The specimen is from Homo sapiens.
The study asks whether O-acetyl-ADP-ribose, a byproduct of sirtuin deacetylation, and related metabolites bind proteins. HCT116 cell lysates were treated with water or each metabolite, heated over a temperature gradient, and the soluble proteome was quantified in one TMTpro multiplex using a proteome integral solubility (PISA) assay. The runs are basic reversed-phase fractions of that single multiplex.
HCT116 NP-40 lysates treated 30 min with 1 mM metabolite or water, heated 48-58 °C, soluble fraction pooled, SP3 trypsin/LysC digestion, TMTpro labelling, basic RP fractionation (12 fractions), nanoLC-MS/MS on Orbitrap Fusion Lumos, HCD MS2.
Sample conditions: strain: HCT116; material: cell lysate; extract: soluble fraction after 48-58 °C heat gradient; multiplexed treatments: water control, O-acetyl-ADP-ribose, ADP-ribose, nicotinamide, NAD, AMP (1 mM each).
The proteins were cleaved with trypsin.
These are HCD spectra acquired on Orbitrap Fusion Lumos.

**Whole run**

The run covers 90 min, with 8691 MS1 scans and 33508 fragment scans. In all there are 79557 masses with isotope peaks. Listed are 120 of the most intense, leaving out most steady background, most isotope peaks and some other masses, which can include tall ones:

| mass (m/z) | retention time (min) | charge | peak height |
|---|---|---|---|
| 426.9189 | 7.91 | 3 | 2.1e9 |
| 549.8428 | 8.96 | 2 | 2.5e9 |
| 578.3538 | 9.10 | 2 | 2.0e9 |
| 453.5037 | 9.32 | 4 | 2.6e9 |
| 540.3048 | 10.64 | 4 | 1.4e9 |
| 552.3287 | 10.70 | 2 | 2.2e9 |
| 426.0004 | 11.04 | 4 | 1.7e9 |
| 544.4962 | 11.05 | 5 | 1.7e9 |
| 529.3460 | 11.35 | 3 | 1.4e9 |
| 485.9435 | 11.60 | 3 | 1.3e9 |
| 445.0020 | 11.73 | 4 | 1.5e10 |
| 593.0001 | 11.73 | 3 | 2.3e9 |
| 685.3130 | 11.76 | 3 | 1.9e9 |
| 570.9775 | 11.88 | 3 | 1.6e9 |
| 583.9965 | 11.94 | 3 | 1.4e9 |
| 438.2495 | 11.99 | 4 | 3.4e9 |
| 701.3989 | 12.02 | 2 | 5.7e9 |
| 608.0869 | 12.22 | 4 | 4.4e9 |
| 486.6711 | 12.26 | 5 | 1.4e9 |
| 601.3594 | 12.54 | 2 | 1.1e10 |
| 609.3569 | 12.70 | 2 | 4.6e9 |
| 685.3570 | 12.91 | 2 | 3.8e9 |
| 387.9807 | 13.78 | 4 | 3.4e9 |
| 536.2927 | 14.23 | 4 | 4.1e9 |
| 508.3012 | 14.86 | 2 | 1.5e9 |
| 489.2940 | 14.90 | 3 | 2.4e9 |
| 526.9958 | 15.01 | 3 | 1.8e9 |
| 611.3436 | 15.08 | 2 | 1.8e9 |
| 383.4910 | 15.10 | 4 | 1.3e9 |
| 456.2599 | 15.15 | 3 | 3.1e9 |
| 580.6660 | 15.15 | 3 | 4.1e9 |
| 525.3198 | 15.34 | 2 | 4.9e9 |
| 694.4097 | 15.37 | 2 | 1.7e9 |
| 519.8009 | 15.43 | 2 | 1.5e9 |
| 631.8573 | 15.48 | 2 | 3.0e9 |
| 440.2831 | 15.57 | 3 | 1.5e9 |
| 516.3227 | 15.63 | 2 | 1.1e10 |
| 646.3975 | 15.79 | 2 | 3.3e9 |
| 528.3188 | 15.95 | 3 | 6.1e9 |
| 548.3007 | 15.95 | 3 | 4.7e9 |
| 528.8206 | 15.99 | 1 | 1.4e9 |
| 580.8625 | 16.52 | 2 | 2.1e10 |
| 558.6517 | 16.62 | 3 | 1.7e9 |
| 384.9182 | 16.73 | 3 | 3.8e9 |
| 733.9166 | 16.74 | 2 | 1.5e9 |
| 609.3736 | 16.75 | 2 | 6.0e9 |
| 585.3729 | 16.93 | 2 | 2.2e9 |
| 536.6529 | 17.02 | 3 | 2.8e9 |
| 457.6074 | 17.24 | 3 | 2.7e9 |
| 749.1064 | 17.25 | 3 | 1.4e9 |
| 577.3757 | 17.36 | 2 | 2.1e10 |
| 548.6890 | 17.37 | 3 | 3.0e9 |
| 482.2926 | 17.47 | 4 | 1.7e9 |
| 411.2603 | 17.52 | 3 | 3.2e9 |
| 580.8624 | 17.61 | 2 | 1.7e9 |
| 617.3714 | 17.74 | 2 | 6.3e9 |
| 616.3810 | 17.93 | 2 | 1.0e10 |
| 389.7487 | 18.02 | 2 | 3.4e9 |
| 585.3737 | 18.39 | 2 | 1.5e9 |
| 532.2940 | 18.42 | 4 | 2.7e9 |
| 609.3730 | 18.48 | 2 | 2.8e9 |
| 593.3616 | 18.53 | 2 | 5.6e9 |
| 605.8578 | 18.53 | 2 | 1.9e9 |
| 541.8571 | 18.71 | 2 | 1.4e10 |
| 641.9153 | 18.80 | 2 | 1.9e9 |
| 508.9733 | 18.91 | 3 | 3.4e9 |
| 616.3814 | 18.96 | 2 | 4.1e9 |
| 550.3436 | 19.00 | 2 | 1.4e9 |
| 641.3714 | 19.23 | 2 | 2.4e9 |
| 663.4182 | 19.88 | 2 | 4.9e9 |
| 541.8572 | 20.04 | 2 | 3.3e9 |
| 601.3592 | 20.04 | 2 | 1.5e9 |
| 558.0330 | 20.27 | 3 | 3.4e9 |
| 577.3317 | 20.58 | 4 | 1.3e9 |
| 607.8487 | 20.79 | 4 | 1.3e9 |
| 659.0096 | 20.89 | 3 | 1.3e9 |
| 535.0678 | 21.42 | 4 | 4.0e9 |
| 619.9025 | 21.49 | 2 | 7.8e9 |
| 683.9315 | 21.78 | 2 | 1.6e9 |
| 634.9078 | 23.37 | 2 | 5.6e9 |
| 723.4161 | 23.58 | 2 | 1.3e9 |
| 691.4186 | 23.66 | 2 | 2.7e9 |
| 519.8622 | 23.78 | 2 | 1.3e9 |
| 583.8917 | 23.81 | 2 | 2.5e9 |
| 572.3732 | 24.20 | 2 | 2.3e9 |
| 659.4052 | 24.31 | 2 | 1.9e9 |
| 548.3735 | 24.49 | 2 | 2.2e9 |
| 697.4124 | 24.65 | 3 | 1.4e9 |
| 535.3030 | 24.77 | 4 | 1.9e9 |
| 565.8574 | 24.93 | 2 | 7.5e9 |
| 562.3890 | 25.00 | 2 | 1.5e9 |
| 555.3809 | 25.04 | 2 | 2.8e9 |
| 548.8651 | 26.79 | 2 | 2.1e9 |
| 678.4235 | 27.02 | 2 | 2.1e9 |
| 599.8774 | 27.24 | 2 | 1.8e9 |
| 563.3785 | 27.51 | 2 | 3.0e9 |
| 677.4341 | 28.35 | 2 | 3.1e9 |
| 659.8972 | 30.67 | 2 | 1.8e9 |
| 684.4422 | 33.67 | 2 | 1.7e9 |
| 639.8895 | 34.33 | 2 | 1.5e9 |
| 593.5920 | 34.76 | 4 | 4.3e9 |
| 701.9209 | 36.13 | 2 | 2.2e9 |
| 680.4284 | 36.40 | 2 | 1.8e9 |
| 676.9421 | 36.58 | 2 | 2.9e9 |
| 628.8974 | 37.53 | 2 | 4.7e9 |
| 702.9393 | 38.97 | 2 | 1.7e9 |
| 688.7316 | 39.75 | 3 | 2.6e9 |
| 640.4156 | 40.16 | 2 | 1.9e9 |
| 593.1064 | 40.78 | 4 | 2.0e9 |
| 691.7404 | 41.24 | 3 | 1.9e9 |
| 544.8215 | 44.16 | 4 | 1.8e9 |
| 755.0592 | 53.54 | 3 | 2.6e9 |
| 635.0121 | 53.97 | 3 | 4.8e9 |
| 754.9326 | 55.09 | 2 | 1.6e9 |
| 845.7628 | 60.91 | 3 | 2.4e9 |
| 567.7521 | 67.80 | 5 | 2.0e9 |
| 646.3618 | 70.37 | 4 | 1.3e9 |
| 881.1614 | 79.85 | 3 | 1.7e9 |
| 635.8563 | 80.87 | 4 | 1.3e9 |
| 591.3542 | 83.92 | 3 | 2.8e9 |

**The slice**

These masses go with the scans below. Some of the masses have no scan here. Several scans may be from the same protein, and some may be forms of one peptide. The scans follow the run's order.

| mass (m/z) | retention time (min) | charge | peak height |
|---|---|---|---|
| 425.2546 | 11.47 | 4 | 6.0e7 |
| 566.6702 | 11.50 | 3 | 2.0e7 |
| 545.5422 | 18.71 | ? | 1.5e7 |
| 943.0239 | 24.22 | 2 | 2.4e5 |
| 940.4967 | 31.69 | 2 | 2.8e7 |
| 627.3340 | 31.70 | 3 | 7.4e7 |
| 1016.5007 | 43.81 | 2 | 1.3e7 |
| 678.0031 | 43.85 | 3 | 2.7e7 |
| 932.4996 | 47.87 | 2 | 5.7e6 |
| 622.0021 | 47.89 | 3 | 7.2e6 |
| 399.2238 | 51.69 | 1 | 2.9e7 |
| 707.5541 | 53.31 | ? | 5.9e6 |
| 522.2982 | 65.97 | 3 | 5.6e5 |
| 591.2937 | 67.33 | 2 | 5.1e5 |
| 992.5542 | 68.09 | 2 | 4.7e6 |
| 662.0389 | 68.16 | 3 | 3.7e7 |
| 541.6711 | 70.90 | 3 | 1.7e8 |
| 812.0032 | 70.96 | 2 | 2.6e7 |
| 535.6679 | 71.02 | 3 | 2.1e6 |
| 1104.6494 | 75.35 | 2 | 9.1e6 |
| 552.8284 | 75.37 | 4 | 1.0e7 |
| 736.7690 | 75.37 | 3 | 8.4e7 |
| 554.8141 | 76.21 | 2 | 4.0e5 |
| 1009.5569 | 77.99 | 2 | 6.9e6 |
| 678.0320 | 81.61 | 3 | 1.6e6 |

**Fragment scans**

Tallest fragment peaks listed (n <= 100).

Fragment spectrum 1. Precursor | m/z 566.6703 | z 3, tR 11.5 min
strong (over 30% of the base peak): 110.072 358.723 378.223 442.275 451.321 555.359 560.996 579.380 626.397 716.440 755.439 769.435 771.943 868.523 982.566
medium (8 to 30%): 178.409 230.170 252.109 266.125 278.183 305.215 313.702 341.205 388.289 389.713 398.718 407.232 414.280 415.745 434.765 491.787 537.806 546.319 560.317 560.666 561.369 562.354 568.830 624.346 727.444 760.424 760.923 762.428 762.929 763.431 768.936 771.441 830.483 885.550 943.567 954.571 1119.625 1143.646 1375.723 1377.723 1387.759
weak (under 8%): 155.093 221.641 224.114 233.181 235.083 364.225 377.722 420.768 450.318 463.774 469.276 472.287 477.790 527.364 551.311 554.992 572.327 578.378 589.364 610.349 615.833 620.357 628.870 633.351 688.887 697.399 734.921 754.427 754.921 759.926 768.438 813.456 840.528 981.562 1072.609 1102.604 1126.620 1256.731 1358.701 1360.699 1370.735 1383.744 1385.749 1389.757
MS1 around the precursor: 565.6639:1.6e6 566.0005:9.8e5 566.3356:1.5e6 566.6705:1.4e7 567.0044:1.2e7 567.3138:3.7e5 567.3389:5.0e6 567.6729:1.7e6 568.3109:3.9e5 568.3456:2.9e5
Sequence: (+304.21)-HLAELNHQK(+304.21)
Reliability: 0.99
Peak labels: 110.07: Imm-H, 221.64: b1^2+, 224.11: int. NH-CO, 252.11: int. NH, 266.13: int. HQ, 278.18: b2^2+, 305.22: intact tag, 313.70: b3^2+, 358.72: y3^2+, 378.22: b4^2+, 407.23: y4-NH3^2+, 414.28: a1, 415.75: y4^2+, 434.77: b5^2+, 442.28: b1, 451.32: y1, 463.77: y5-NH3^2+, 472.29: y5^2+, 491.79: b6^2+, 527.36: a2, 551.31: b7-H2O^2+, 555.36: b2, 560.32: b7^2+, 560.67: precursor-H2O^3+, 561.00: precursor-NH3^3+, 561.37: y2-H2O, 562.35: y2-NH3, 572.33: y7^2+, 579.38: y2, 615.83: b8-NH3^2+, 620.36: y8-NH3^2+, 624.35: b8^2+, 626.40: b3, 628.87: y8^2+, 716.44: y3, 727.44: a4, 755.44: b4, 813.46: y4-NH3, 830.48: y4, 840.53: a5, 868.52: b5, 943.57: y5, 954.57: a6, 982.57: b6, 1072.61: y6, 1102.60: b7-NH3, 1119.63: b7, 1126.62: y7-NH3, 1143.65: y7, 1256.73: y8

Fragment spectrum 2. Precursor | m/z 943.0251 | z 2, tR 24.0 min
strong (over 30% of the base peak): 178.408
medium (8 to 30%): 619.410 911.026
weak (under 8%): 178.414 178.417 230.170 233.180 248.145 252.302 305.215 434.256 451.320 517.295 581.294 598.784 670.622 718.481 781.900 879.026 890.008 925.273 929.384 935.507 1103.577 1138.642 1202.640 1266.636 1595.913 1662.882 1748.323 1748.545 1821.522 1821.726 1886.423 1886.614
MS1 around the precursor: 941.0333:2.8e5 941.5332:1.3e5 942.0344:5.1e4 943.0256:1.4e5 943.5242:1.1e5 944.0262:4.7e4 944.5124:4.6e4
Sequence: (+304.21)-EM(+15.99)PM(+15.99)QTLVPAK(+304.21)
Reliability: 0.90
Peak labels: 305.22: intact tag, 434.26: b1, 451.32: y1, 517.30: b2-CH4SO, 581.29: b2, 619.41: y3, 718.48: y4, 911.03: precursor-CH4SO^2+, 1103.58: b7-CH4SO, 1202.64: b8-CH4SO, 1266.64: b8

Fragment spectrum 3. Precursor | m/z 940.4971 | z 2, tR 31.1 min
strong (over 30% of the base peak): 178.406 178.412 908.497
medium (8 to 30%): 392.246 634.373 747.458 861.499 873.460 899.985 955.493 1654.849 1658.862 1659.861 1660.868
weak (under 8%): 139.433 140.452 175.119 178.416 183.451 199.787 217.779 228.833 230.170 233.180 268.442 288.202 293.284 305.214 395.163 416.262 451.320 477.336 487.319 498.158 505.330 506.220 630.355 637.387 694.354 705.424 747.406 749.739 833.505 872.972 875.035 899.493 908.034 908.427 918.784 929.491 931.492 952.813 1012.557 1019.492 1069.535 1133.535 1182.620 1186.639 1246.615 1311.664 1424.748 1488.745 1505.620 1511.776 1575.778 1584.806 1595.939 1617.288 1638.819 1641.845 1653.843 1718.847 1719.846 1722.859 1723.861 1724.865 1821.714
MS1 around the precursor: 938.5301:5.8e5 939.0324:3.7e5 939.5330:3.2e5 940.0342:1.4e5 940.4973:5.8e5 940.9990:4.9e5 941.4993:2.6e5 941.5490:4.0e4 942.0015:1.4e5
Sequence: (+304.21)-SLELNPNNSTAM(+15.99)LR
Reliability: 0.99
Peak labels: 175.12: y1, 288.20: y2, 305.21: intact tag, 392.25: b1, 477.34: a2, 487.32: b2-H2O, 505.33: b2, 630.36: y6-CH4SO, 634.37: b3, 694.35: y6, 747.46: b4, 833.51: a5, 861.50: b5, 908.50: precursor-CH4SO^2+, 931.49: precursor-H2O^2+, 955.49: y9-CH4SO, 1019.49: y9, 1069.54: y10-CH4SO, 1133.54: y10, 1182.62: y11-CH4SO, 1186.64: b8, 1246.62: y11, 1311.66: y12-CH4SO, 1424.75: y13-CH4SO, 1488.75: y13

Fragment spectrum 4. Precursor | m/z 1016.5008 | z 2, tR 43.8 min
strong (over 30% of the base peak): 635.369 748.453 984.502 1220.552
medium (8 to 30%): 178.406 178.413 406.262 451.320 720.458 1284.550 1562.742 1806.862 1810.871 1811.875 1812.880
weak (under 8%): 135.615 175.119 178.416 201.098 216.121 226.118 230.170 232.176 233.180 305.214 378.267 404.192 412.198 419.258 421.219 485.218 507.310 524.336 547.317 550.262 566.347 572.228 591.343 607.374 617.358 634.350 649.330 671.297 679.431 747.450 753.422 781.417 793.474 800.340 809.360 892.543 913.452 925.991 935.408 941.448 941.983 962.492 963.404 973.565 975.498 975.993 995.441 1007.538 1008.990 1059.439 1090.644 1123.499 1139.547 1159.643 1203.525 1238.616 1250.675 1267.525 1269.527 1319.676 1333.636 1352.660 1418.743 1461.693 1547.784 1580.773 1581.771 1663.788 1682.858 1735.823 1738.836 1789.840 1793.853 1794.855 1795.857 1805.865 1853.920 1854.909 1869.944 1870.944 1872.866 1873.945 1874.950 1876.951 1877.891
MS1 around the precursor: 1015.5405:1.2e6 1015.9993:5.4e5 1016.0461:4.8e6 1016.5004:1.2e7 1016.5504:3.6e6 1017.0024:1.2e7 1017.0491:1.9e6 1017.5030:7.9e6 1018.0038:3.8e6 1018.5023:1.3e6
Sequence: (+304.21)-TTQIPQWC(+57.02)VEYM(+15.99)R
Reliability: 0.99
Peak labels: 175.12: y1, 305.21: intact tag, 378.27: a1, 406.26: b1, 412.20: int. PQW, 421.22: y3-CH4SO, 485.22: y3, 507.31: b2, 550.26: y4-CH4SO, 572.23: int. PQWC(+57.02), 607.37: a3, 617.36: b3-H2O, 635.37: b3, 649.33: y5-CH4SO, 671.30: int. PQWC(+57.02)V, 720.46: a4, 748.45: b4, 800.34: int. PQWC(+57.02)VE, 809.36: y6-CH4SO, 973.57: b6, 984.50: precursor-CH4SO^2+, 995.44: y7-CH4SO, 1059.44: y7, 1123.50: y8-CH4SO, 1159.64: b7, 1220.55: y9-CH4SO, 1267.53: y9-NH3, 1284.55: y9, 1319.68: b8, 1333.64: y10-CH4SO, 1418.74: b9, 1461.69: y11-CH4SO, 1547.78: b10, 1562.74: y12-CH4SO
Likely interfering peptide: (+304.21)-NQSFC(+57.02)PTVNLDK(+304.21), charge 2, m/z 1016.05; its peaks: 451.32: y1, 547.32: b2, 566.35: y2, 634.35: b3, 679.43: y3, 781.42: b4, 793.47: y4, 892.54: y5, 941.45: b5, 1090.64: y7, 1139.55: b7, 1238.62: b8, 1250.68: y8, 1352.66: b9, 1580.77: b11

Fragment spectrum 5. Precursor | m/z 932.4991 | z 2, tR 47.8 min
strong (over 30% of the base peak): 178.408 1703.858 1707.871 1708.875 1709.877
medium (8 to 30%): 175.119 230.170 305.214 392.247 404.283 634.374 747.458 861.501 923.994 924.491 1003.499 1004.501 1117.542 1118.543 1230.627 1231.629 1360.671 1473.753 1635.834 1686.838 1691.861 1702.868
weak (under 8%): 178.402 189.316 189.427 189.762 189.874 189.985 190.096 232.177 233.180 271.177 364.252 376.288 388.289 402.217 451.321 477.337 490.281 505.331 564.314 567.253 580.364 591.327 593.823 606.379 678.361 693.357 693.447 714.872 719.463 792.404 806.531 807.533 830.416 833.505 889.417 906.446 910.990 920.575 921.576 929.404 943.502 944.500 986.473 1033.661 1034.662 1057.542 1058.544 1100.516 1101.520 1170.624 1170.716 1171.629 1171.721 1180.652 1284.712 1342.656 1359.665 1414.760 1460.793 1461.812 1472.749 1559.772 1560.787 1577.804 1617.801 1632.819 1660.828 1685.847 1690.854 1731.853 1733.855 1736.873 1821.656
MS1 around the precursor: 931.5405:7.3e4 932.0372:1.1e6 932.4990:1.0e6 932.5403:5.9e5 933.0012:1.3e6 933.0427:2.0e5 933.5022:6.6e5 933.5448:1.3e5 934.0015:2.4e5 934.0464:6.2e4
Against scan 3, this peptide measures about 16.00 Da lighter. The peaks in common include scan 3's b1, b2, b3, b4, b5 and y1. Shifted by that mass: that scan's y6 to 678.36, y9 to 1003.50, y10 to 1117.54, y11 to 1230.63, y13 to 1472.75.
Sequence: (+304.21)-SLELNPNNSTAMLR
Reliability: 0.99
Peak labels: 175.12: y1, 271.18: y2-NH3, 305.21: intact tag, 364.25: a1, 392.25: b1, 402.22: y3-NH3, 477.34: a2, 490.28: y4, 505.33: b2, 591.33: y5, 606.38: a3, 634.37: b3, 678.36: y6, 719.46: a4, 747.46: b4, 792.40: y7, 833.51: a5, 861.50: b5, 889.42: y8-NH3, 906.45: y8, 923.99: precursor-NH3^2+, 924.49: precursor-NH3^2+ 13C, 986.47: y9-NH3, 1003.50: y9, 1004.50: y9 13C, 1100.52: y10-NH3, 1117.54: y10, 1230.63: y11, 1359.67: y12, 1472.75: y13, 1559.77: b12-NH3

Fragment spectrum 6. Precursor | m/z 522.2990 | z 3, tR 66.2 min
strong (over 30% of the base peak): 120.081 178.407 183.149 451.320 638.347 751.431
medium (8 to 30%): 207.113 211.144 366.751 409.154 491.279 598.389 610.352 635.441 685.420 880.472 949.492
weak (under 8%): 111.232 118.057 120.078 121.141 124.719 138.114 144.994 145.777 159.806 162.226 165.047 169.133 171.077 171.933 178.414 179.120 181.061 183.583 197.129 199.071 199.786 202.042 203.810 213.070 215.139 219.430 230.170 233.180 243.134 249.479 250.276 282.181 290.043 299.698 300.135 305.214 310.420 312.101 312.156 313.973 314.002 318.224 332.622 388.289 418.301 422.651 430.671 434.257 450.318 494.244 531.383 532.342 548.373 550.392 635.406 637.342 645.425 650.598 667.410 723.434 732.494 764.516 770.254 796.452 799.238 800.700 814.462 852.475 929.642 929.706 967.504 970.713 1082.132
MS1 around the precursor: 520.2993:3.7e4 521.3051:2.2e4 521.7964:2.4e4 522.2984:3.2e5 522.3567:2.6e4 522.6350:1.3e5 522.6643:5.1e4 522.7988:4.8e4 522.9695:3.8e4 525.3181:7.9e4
Sequence: (+304.21)-EGFLESFK(+304.21)
Reliability: 0.99
Peak labels: 120.08: Imm-F, 215.14: int. LE-CO, 243.13: int. LE, 299.70: y2^2+, 305.21: intact tag, 434.26: b1, 451.32: y1, 491.28: b2, 598.39: y2, 610.35: a3, 638.35: b3, 667.41: y3-H2O, 685.42: y3, 723.43: a4, 751.43: b4, 796.45: y4-H2O, 814.46: y4, 852.48: a5, 880.47: b5, 949.49: b6-H2O, 967.50: b6

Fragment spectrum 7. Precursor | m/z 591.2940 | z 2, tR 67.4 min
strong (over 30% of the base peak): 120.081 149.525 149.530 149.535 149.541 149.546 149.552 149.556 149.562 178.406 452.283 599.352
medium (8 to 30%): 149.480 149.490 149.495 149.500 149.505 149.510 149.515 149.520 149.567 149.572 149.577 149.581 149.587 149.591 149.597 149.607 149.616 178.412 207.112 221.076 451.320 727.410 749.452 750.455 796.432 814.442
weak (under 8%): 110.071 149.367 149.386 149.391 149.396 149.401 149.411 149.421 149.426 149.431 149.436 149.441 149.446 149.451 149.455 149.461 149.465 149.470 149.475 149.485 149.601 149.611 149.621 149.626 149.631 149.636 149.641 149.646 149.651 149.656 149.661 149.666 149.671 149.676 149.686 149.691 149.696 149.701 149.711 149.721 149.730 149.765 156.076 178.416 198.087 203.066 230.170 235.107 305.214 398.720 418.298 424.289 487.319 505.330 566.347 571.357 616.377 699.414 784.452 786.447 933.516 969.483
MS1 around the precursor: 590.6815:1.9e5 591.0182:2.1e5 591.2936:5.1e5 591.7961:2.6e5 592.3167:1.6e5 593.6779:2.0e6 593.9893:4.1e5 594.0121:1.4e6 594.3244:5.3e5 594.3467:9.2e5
Sequence: (+304.21)-FFQSFSD
Reliability: 0.90
Peak labels: 120.08: Imm-F, 203.07: y2-H2O, 221.08: y2, 305.21: intact tag, 424.29: a1, 452.28: b1, 571.36: a2, 599.35: b2, 699.41: a3, 727.41: b3, 786.45: a4, 796.43: b4-H2O, 814.44: b4

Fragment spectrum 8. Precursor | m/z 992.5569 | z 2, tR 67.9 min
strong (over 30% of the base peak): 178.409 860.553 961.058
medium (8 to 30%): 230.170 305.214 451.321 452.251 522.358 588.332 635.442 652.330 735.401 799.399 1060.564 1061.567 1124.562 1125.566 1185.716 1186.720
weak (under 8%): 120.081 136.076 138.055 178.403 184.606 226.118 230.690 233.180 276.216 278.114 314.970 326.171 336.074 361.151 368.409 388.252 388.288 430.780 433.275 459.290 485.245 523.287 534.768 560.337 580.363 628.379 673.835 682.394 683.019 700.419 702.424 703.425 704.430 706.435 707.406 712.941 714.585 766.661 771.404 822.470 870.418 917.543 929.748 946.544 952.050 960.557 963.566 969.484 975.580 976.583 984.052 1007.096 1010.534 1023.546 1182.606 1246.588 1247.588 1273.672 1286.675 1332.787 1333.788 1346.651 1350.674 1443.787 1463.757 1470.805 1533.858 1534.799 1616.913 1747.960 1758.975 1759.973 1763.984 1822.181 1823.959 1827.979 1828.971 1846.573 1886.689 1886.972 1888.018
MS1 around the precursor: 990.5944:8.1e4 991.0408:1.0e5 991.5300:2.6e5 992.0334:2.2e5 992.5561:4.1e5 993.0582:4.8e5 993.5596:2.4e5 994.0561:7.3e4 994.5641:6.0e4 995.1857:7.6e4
Sequence: (+304.21)-M(+15.99)AEFPLDPQLAK(+304.21)
Reliability: 0.99
Peak labels: 120.08: Imm-F, 305.21: intact tag, 326.17: int. PLD, 451.32: y1, 452.25: b1, 459.29: b2-CH4SO, 522.36: y2, 523.29: b2, 588.33: b3-CH4SO, 635.44: y3, 652.33: b3, 735.40: b4-CH4SO, 771.40: a4, 799.40: b4, 860.55: y5, 960.56: precursor-CH4SO^2+, 975.58: y6, 976.58: y6 13C, 984.05: precursor-NH3^2+, 1060.56: b7-CH4SO, 1061.57: b7-CH4SO 13C, 1124.56: b7, 1125.57: b7 13C, 1185.72: y8, 1332.79: y9

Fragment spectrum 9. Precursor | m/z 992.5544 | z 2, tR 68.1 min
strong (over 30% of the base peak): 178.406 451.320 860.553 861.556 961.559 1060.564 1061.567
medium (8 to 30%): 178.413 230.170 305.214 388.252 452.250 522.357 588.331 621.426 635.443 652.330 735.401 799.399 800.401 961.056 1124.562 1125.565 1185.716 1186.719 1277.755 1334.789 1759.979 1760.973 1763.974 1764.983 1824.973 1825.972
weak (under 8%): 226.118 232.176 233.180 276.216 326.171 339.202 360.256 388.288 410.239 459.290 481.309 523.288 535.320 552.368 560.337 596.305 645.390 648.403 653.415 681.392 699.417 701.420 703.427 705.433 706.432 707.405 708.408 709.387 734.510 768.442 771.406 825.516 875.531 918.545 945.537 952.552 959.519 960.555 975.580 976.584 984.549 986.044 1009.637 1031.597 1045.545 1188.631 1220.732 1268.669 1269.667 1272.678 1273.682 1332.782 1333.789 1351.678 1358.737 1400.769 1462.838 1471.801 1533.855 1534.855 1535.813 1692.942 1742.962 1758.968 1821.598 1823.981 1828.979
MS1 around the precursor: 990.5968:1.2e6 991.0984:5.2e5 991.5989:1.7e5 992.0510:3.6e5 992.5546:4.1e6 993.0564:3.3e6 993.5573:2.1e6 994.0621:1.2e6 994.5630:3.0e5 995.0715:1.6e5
Same precursor as scan 8 and at about the same time. The peaks in common include that scan's b7, y1, y2, y3, y5, y6, y8 and y9.
Sequence: (+304.21)-M(+15.99)AEFPLDPQLAK(+304.21)
Reliability: 0.99
Peak labels: 305.21: intact tag, 326.17: int. PLD, 339.20: int. PQL, 410.24: int. PQLA, 451.32: y1, 452.25: b1, 459.29: b2-CH4SO, 522.36: y2, 523.29: b2, 588.33: b3-CH4SO, 635.44: y3, 652.33: b3, 735.40: b4-CH4SO, 771.41: a4, 799.40: b4, 860.55: y5, 861.56: y5 13C, 945.54: b6-CH4SO, 960.56: precursor-CH4SO^2+, 975.58: y6, 976.58: y6 13C, 1060.56: b7-CH4SO, 1061.57: b7-CH4SO 13C, 1124.56: b7, 1185.72: y8, 1332.78: y9

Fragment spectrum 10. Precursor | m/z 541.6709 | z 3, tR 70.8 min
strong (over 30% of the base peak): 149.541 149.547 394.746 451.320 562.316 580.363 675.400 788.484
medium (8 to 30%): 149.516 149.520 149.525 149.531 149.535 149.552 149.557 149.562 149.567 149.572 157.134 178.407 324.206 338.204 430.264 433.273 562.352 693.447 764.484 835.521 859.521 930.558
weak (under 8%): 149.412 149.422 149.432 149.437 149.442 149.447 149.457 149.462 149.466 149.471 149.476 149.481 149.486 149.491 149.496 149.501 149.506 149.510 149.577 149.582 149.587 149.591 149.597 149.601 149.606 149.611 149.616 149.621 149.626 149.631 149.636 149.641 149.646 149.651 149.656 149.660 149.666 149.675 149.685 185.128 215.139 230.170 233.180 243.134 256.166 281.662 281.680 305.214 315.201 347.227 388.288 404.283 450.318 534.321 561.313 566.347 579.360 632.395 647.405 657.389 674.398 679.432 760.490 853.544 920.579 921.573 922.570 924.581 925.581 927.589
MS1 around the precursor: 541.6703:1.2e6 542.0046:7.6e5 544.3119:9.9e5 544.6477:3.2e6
Sequence: (+304.21)-QEILAALEK(+304.21)
Reliability: 0.99
Peak labels: 157.13: int. LA-CO, 185.13: int. LA, 215.14: int. EI-CO, 243.13: int. EI, 256.17: int. LAA, 281.68: y2-H2O^2+, 305.21: intact tag, 347.23: y3^2+, 433.27: b1, 451.32: y1, 534.32: a2, 562.32: b2, 562.35: y2-H2O, 580.36: y2, 647.41: a3, 657.39: b3-H2O, 675.40: b3, 693.45: y3, 760.49: a4, 764.48: y4, 788.48: b4, 835.52: y5, 859.52: b5, 930.56: b6

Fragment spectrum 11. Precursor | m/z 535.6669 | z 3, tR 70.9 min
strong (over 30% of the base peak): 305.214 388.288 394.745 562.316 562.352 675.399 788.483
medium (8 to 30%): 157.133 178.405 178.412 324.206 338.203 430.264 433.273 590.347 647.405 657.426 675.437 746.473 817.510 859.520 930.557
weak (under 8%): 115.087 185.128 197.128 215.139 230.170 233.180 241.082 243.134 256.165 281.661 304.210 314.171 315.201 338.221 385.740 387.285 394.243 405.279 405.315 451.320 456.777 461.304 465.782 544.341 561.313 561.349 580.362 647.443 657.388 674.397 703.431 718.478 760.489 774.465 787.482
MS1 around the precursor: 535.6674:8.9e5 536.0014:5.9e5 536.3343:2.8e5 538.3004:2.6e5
Compared with scan 10, this peptide measures about 18.01 Da lighter. Shared peaks include that scan's b1, b2, b3, b4, b5, b6 and y1. Moved by the same mass, divided by the ion's charge: that scan's y2 to 562.35, y3 to 675.44, y3^2+ to 338.22, y4 to 746.47, y5 to 817.51.
Sequence: (+304.21)-QEILAALE(-18.01)K(+304.21)
Reliability: 0.90
Peak labels: 157.13: int. LA-CO, 185.13: int. LA, 215.14: int. EI-CO, 243.13: int. EI, 256.17: int. LAA, 305.21: intact tag, 338.22: y3^2+, 405.28: a1, 433.27: b1, 451.32: y1, 544.34: y2-H2O, 562.32: b2, 562.35: y2, 647.41: a3, 657.39: b3-H2O, 657.43: y3-H2O, 675.40: b3, 675.44: y3, 746.47: y4, 760.49: a4, 788.48: b4, 817.51: y5, 859.52: b5, 930.56: b6

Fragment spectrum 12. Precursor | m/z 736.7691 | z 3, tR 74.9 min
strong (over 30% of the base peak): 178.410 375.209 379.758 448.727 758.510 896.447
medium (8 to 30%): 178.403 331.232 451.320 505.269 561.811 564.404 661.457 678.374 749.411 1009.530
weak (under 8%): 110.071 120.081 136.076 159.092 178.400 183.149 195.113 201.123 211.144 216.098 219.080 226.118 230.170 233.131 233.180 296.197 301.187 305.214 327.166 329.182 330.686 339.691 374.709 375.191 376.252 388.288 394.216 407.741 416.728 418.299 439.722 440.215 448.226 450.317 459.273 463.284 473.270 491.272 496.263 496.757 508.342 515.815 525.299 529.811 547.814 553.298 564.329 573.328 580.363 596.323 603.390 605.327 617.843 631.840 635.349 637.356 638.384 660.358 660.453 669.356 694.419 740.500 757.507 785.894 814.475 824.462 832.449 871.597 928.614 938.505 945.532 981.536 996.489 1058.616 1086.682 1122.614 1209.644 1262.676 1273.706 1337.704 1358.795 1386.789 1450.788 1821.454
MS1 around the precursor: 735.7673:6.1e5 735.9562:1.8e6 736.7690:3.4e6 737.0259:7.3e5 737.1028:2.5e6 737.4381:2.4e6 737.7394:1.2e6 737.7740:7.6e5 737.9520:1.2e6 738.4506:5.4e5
Sequence: (+304.21)-ASTNAM(+15.99)LISAGLPPLK(+304.21)
Reliability: 0.99
Peak labels: 183.15: int. LP-CO, 195.11: int. PP, 201.12: int. IS, 211.14: int. LP, 216.10: int. TN, 219.08: int. AM(+15.99), 305.21: intact tag, 329.18: int. ISAG, 331.23: y3^2+, 376.25: b1, 379.76: y4^2+, 451.32: y1, 463.28: b2, 564.33: b3, 564.40: y2, 660.36: b4-H2O, 661.46: y3, 678.37: b4, 740.50: y4-H2O, 749.41: b5, 758.51: y4, 814.48: y13-NH3^2+, 832.45: b6-CH4SO, 871.60: y5, 896.45: b6, 928.61: y6, 945.53: b7-CH4SO, 981.54: a7, 1009.53: b7, 1058.62: b8-CH4SO, 1086.68: y8, 1122.61: b8, 1209.64: b9, 1262.68: b10-H2O, 1273.71: b11-CH4SO, 1337.70: b11, 1386.79: b12-CH4SO, 1450.79: b12

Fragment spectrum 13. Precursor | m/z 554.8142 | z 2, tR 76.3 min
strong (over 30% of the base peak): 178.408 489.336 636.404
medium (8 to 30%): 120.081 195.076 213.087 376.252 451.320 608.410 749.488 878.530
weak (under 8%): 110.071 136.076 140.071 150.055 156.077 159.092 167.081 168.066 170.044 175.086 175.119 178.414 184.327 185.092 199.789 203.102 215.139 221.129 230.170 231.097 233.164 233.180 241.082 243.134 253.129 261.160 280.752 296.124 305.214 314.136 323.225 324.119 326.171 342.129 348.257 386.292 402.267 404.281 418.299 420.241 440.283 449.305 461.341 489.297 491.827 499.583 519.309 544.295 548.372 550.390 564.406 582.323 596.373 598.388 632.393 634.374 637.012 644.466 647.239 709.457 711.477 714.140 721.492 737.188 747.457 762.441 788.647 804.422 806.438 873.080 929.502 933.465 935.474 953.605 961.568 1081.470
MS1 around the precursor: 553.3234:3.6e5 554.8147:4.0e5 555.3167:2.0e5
Sequence: none found

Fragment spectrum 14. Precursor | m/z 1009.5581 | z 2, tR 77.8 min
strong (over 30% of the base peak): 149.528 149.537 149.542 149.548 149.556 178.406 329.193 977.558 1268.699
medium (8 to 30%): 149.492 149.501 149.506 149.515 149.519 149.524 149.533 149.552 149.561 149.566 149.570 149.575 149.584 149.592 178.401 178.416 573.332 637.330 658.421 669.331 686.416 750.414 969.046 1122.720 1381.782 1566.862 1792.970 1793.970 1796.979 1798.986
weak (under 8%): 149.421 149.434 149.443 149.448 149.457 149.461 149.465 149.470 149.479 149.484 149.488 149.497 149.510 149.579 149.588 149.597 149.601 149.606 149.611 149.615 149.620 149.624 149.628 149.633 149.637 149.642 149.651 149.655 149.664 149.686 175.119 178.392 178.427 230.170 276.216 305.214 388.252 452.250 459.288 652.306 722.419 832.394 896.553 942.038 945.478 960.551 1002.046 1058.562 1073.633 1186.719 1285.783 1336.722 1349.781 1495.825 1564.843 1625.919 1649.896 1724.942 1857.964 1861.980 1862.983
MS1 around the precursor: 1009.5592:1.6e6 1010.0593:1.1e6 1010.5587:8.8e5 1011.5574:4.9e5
Sequence: (+304.21)-M(+15.99)ANIPLLLYPQDGPR
Reliability: 0.99
Peak labels: 175.12: y1, 305.21: intact tag, 329.19: y3, 452.25: b1, 459.29: b2-CH4SO, 573.33: b3-CH4SO, 637.33: b3, 652.31: y6-NH3, 669.33: y6, 686.42: b4-CH4SO, 722.42: a4, 750.41: b4, 832.39: y7, 896.55: b6-CH4SO, 945.48: y8, 960.55: b6, 977.56: precursor-CH4SO^2+, 1058.56: y9, 1073.63: b7, 1122.72: b8-CH4SO, 1186.72: b8, 1268.70: y11, 1285.78: b9-CH4SO, 1349.78: b9, 1381.78: y12, 1495.83: y13, 1566.86: y14, 1625.92: b12-CH4SO

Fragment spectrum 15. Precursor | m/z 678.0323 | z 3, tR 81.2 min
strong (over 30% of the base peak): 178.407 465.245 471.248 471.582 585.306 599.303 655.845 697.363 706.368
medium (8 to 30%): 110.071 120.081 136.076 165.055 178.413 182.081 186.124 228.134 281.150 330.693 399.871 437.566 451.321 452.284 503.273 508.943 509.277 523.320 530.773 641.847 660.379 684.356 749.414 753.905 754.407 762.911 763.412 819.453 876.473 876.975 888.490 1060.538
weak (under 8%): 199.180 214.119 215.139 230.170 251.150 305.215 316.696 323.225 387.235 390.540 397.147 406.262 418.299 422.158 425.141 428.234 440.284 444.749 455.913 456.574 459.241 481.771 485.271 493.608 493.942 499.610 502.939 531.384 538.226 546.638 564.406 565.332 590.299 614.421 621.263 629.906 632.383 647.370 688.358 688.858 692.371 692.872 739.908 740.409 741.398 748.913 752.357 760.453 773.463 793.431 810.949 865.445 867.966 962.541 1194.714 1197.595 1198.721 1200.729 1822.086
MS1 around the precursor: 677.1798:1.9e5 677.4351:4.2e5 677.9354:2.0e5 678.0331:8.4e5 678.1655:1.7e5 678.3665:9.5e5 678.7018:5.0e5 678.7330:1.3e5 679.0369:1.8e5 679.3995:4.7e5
Sequence: (+304.21)-FAHIDGDHLTLLNVY
Reliability: 0.99
Peak labels: 110.07: Imm-H, 120.08: Imm-F, 136.08: Imm-Y, 182.08: y1, 186.12: int. NV-CO, 214.12: int. NV, 215.14: int. LT, 228.13: int. LN, 251.15: int. HI, 281.15: y2, 305.22: intact tag, 330.69: b3^2+, 387.24: b4^2+, 425.14: int. DGDH, 440.28: int. LLNV, 444.75: b5^2+, 452.28: b1, 523.32: b2, 530.77: b7^2+, 590.30: b8-H2O^2+, 599.30: b8^2+, 632.38: a3, 655.85: b9^2+, 660.38: b3, 697.36: b10-H2O^2+, 706.37: b10^2+, 753.91: b11-H2O^2+, 754.41: b11-H2O^2+ 13C, 762.91: b11^2+, 763.41: b11^2+ 13C, 773.46: b4, 819.45: b12^2+, 867.97: b13-NH3^2+, 876.47: b13^2+, 876.98: b13^2+ 13C, 888.49: b5, 1060.54: b7, 1197.60: b8

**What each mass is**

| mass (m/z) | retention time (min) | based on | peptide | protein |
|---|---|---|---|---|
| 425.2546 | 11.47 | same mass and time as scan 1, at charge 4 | (+304.21)-HLAELNHQK(+304.21) | PSAP |
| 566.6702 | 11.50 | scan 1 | (+304.21)-HLAELNHQK(+304.21) | PSAP |
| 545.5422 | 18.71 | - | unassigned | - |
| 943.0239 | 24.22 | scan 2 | (+304.21)-EM(+15.99)PM(+15.99)QTLVPAK(+304.21) | PSAP |
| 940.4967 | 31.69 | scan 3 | (+304.21)-SLELNPNNSTAM(+15.99)LR | SUGT1 |
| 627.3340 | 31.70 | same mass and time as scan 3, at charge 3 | (+304.21)-SLELNPNNSTAM(+15.99)LR | SUGT1 |
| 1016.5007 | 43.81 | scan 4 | (+304.21)-TTQIPQWC(+57.02)VEYM(+15.99)R | DHX15 |
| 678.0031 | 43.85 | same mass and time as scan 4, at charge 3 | (+304.21)-TTQIPQWC(+57.02)VEYM(+15.99)R | DHX15 |
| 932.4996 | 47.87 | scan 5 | (+304.21)-SLELNPNNSTAMLR | SUGT1 |
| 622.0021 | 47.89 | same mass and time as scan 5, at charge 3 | (+304.21)-SLELNPNNSTAMLR | SUGT1 |
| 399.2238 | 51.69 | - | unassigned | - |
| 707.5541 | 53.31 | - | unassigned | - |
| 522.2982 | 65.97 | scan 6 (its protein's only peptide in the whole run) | (+304.21)-EGFLESFK(+304.21) | OXA1L (rests on one peptide) |
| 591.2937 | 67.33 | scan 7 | (+304.21)-FFQSFSD | SUGT1 |
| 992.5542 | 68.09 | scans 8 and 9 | (+304.21)-M(+15.99)AEFPLDPQLAK(+304.21) | DHX15 |
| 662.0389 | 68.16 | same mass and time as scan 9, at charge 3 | (+304.21)-M(+15.99)AEFPLDPQLAK(+304.21) | DHX15 |
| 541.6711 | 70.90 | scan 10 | (+304.21)-QEILAALEK(+304.21) | PSAP |
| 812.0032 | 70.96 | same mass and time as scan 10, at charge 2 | (+304.21)-QEILAALEK(+304.21) | PSAP |
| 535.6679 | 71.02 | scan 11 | (+304.21)-QEILAALE(-18.01)K(+304.21) | PSAP |
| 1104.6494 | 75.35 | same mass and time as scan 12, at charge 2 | (+304.21)-ASTNAM(+15.99)LISAGLPPLK(+304.21) | DHX15 |
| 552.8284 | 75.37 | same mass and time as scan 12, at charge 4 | (+304.21)-ASTNAM(+15.99)LISAGLPPLK(+304.21) | DHX15 |
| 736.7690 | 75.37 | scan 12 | (+304.21)-ASTNAM(+15.99)LISAGLPPLK(+304.21) | DHX15 |
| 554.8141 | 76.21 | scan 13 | unassigned | - |
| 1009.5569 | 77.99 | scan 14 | (+304.21)-M(+15.99)ANIPLLLYPQDGPR | PSAP |
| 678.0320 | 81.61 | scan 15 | (+304.21)-FAHIDGDHLTLLNVY | DHX15 |

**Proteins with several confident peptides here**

- Scans 1, 2, 10, 11 and 14: 4 peptides of Prosaposin (PSAP, P07602). These scans cover residues 144-152, 172-186, 276-286 and 430-438 of its 524 residues.
- Scans 3, 5 and 7: 2 peptides of Protein SGT1 homolog (SUGT1, Q9Y2Z0). These scans cover residues 14-20 and 71-84 of its 365 residues.
- Scans 4, 8, 9, 12 and 15: 4 peptides of ATP-dependent RNA helicase DHX15 (DHX15, O43143). These scans cover residues 63-78, 167-179, 562-573 and 617-631 of its 795 residues.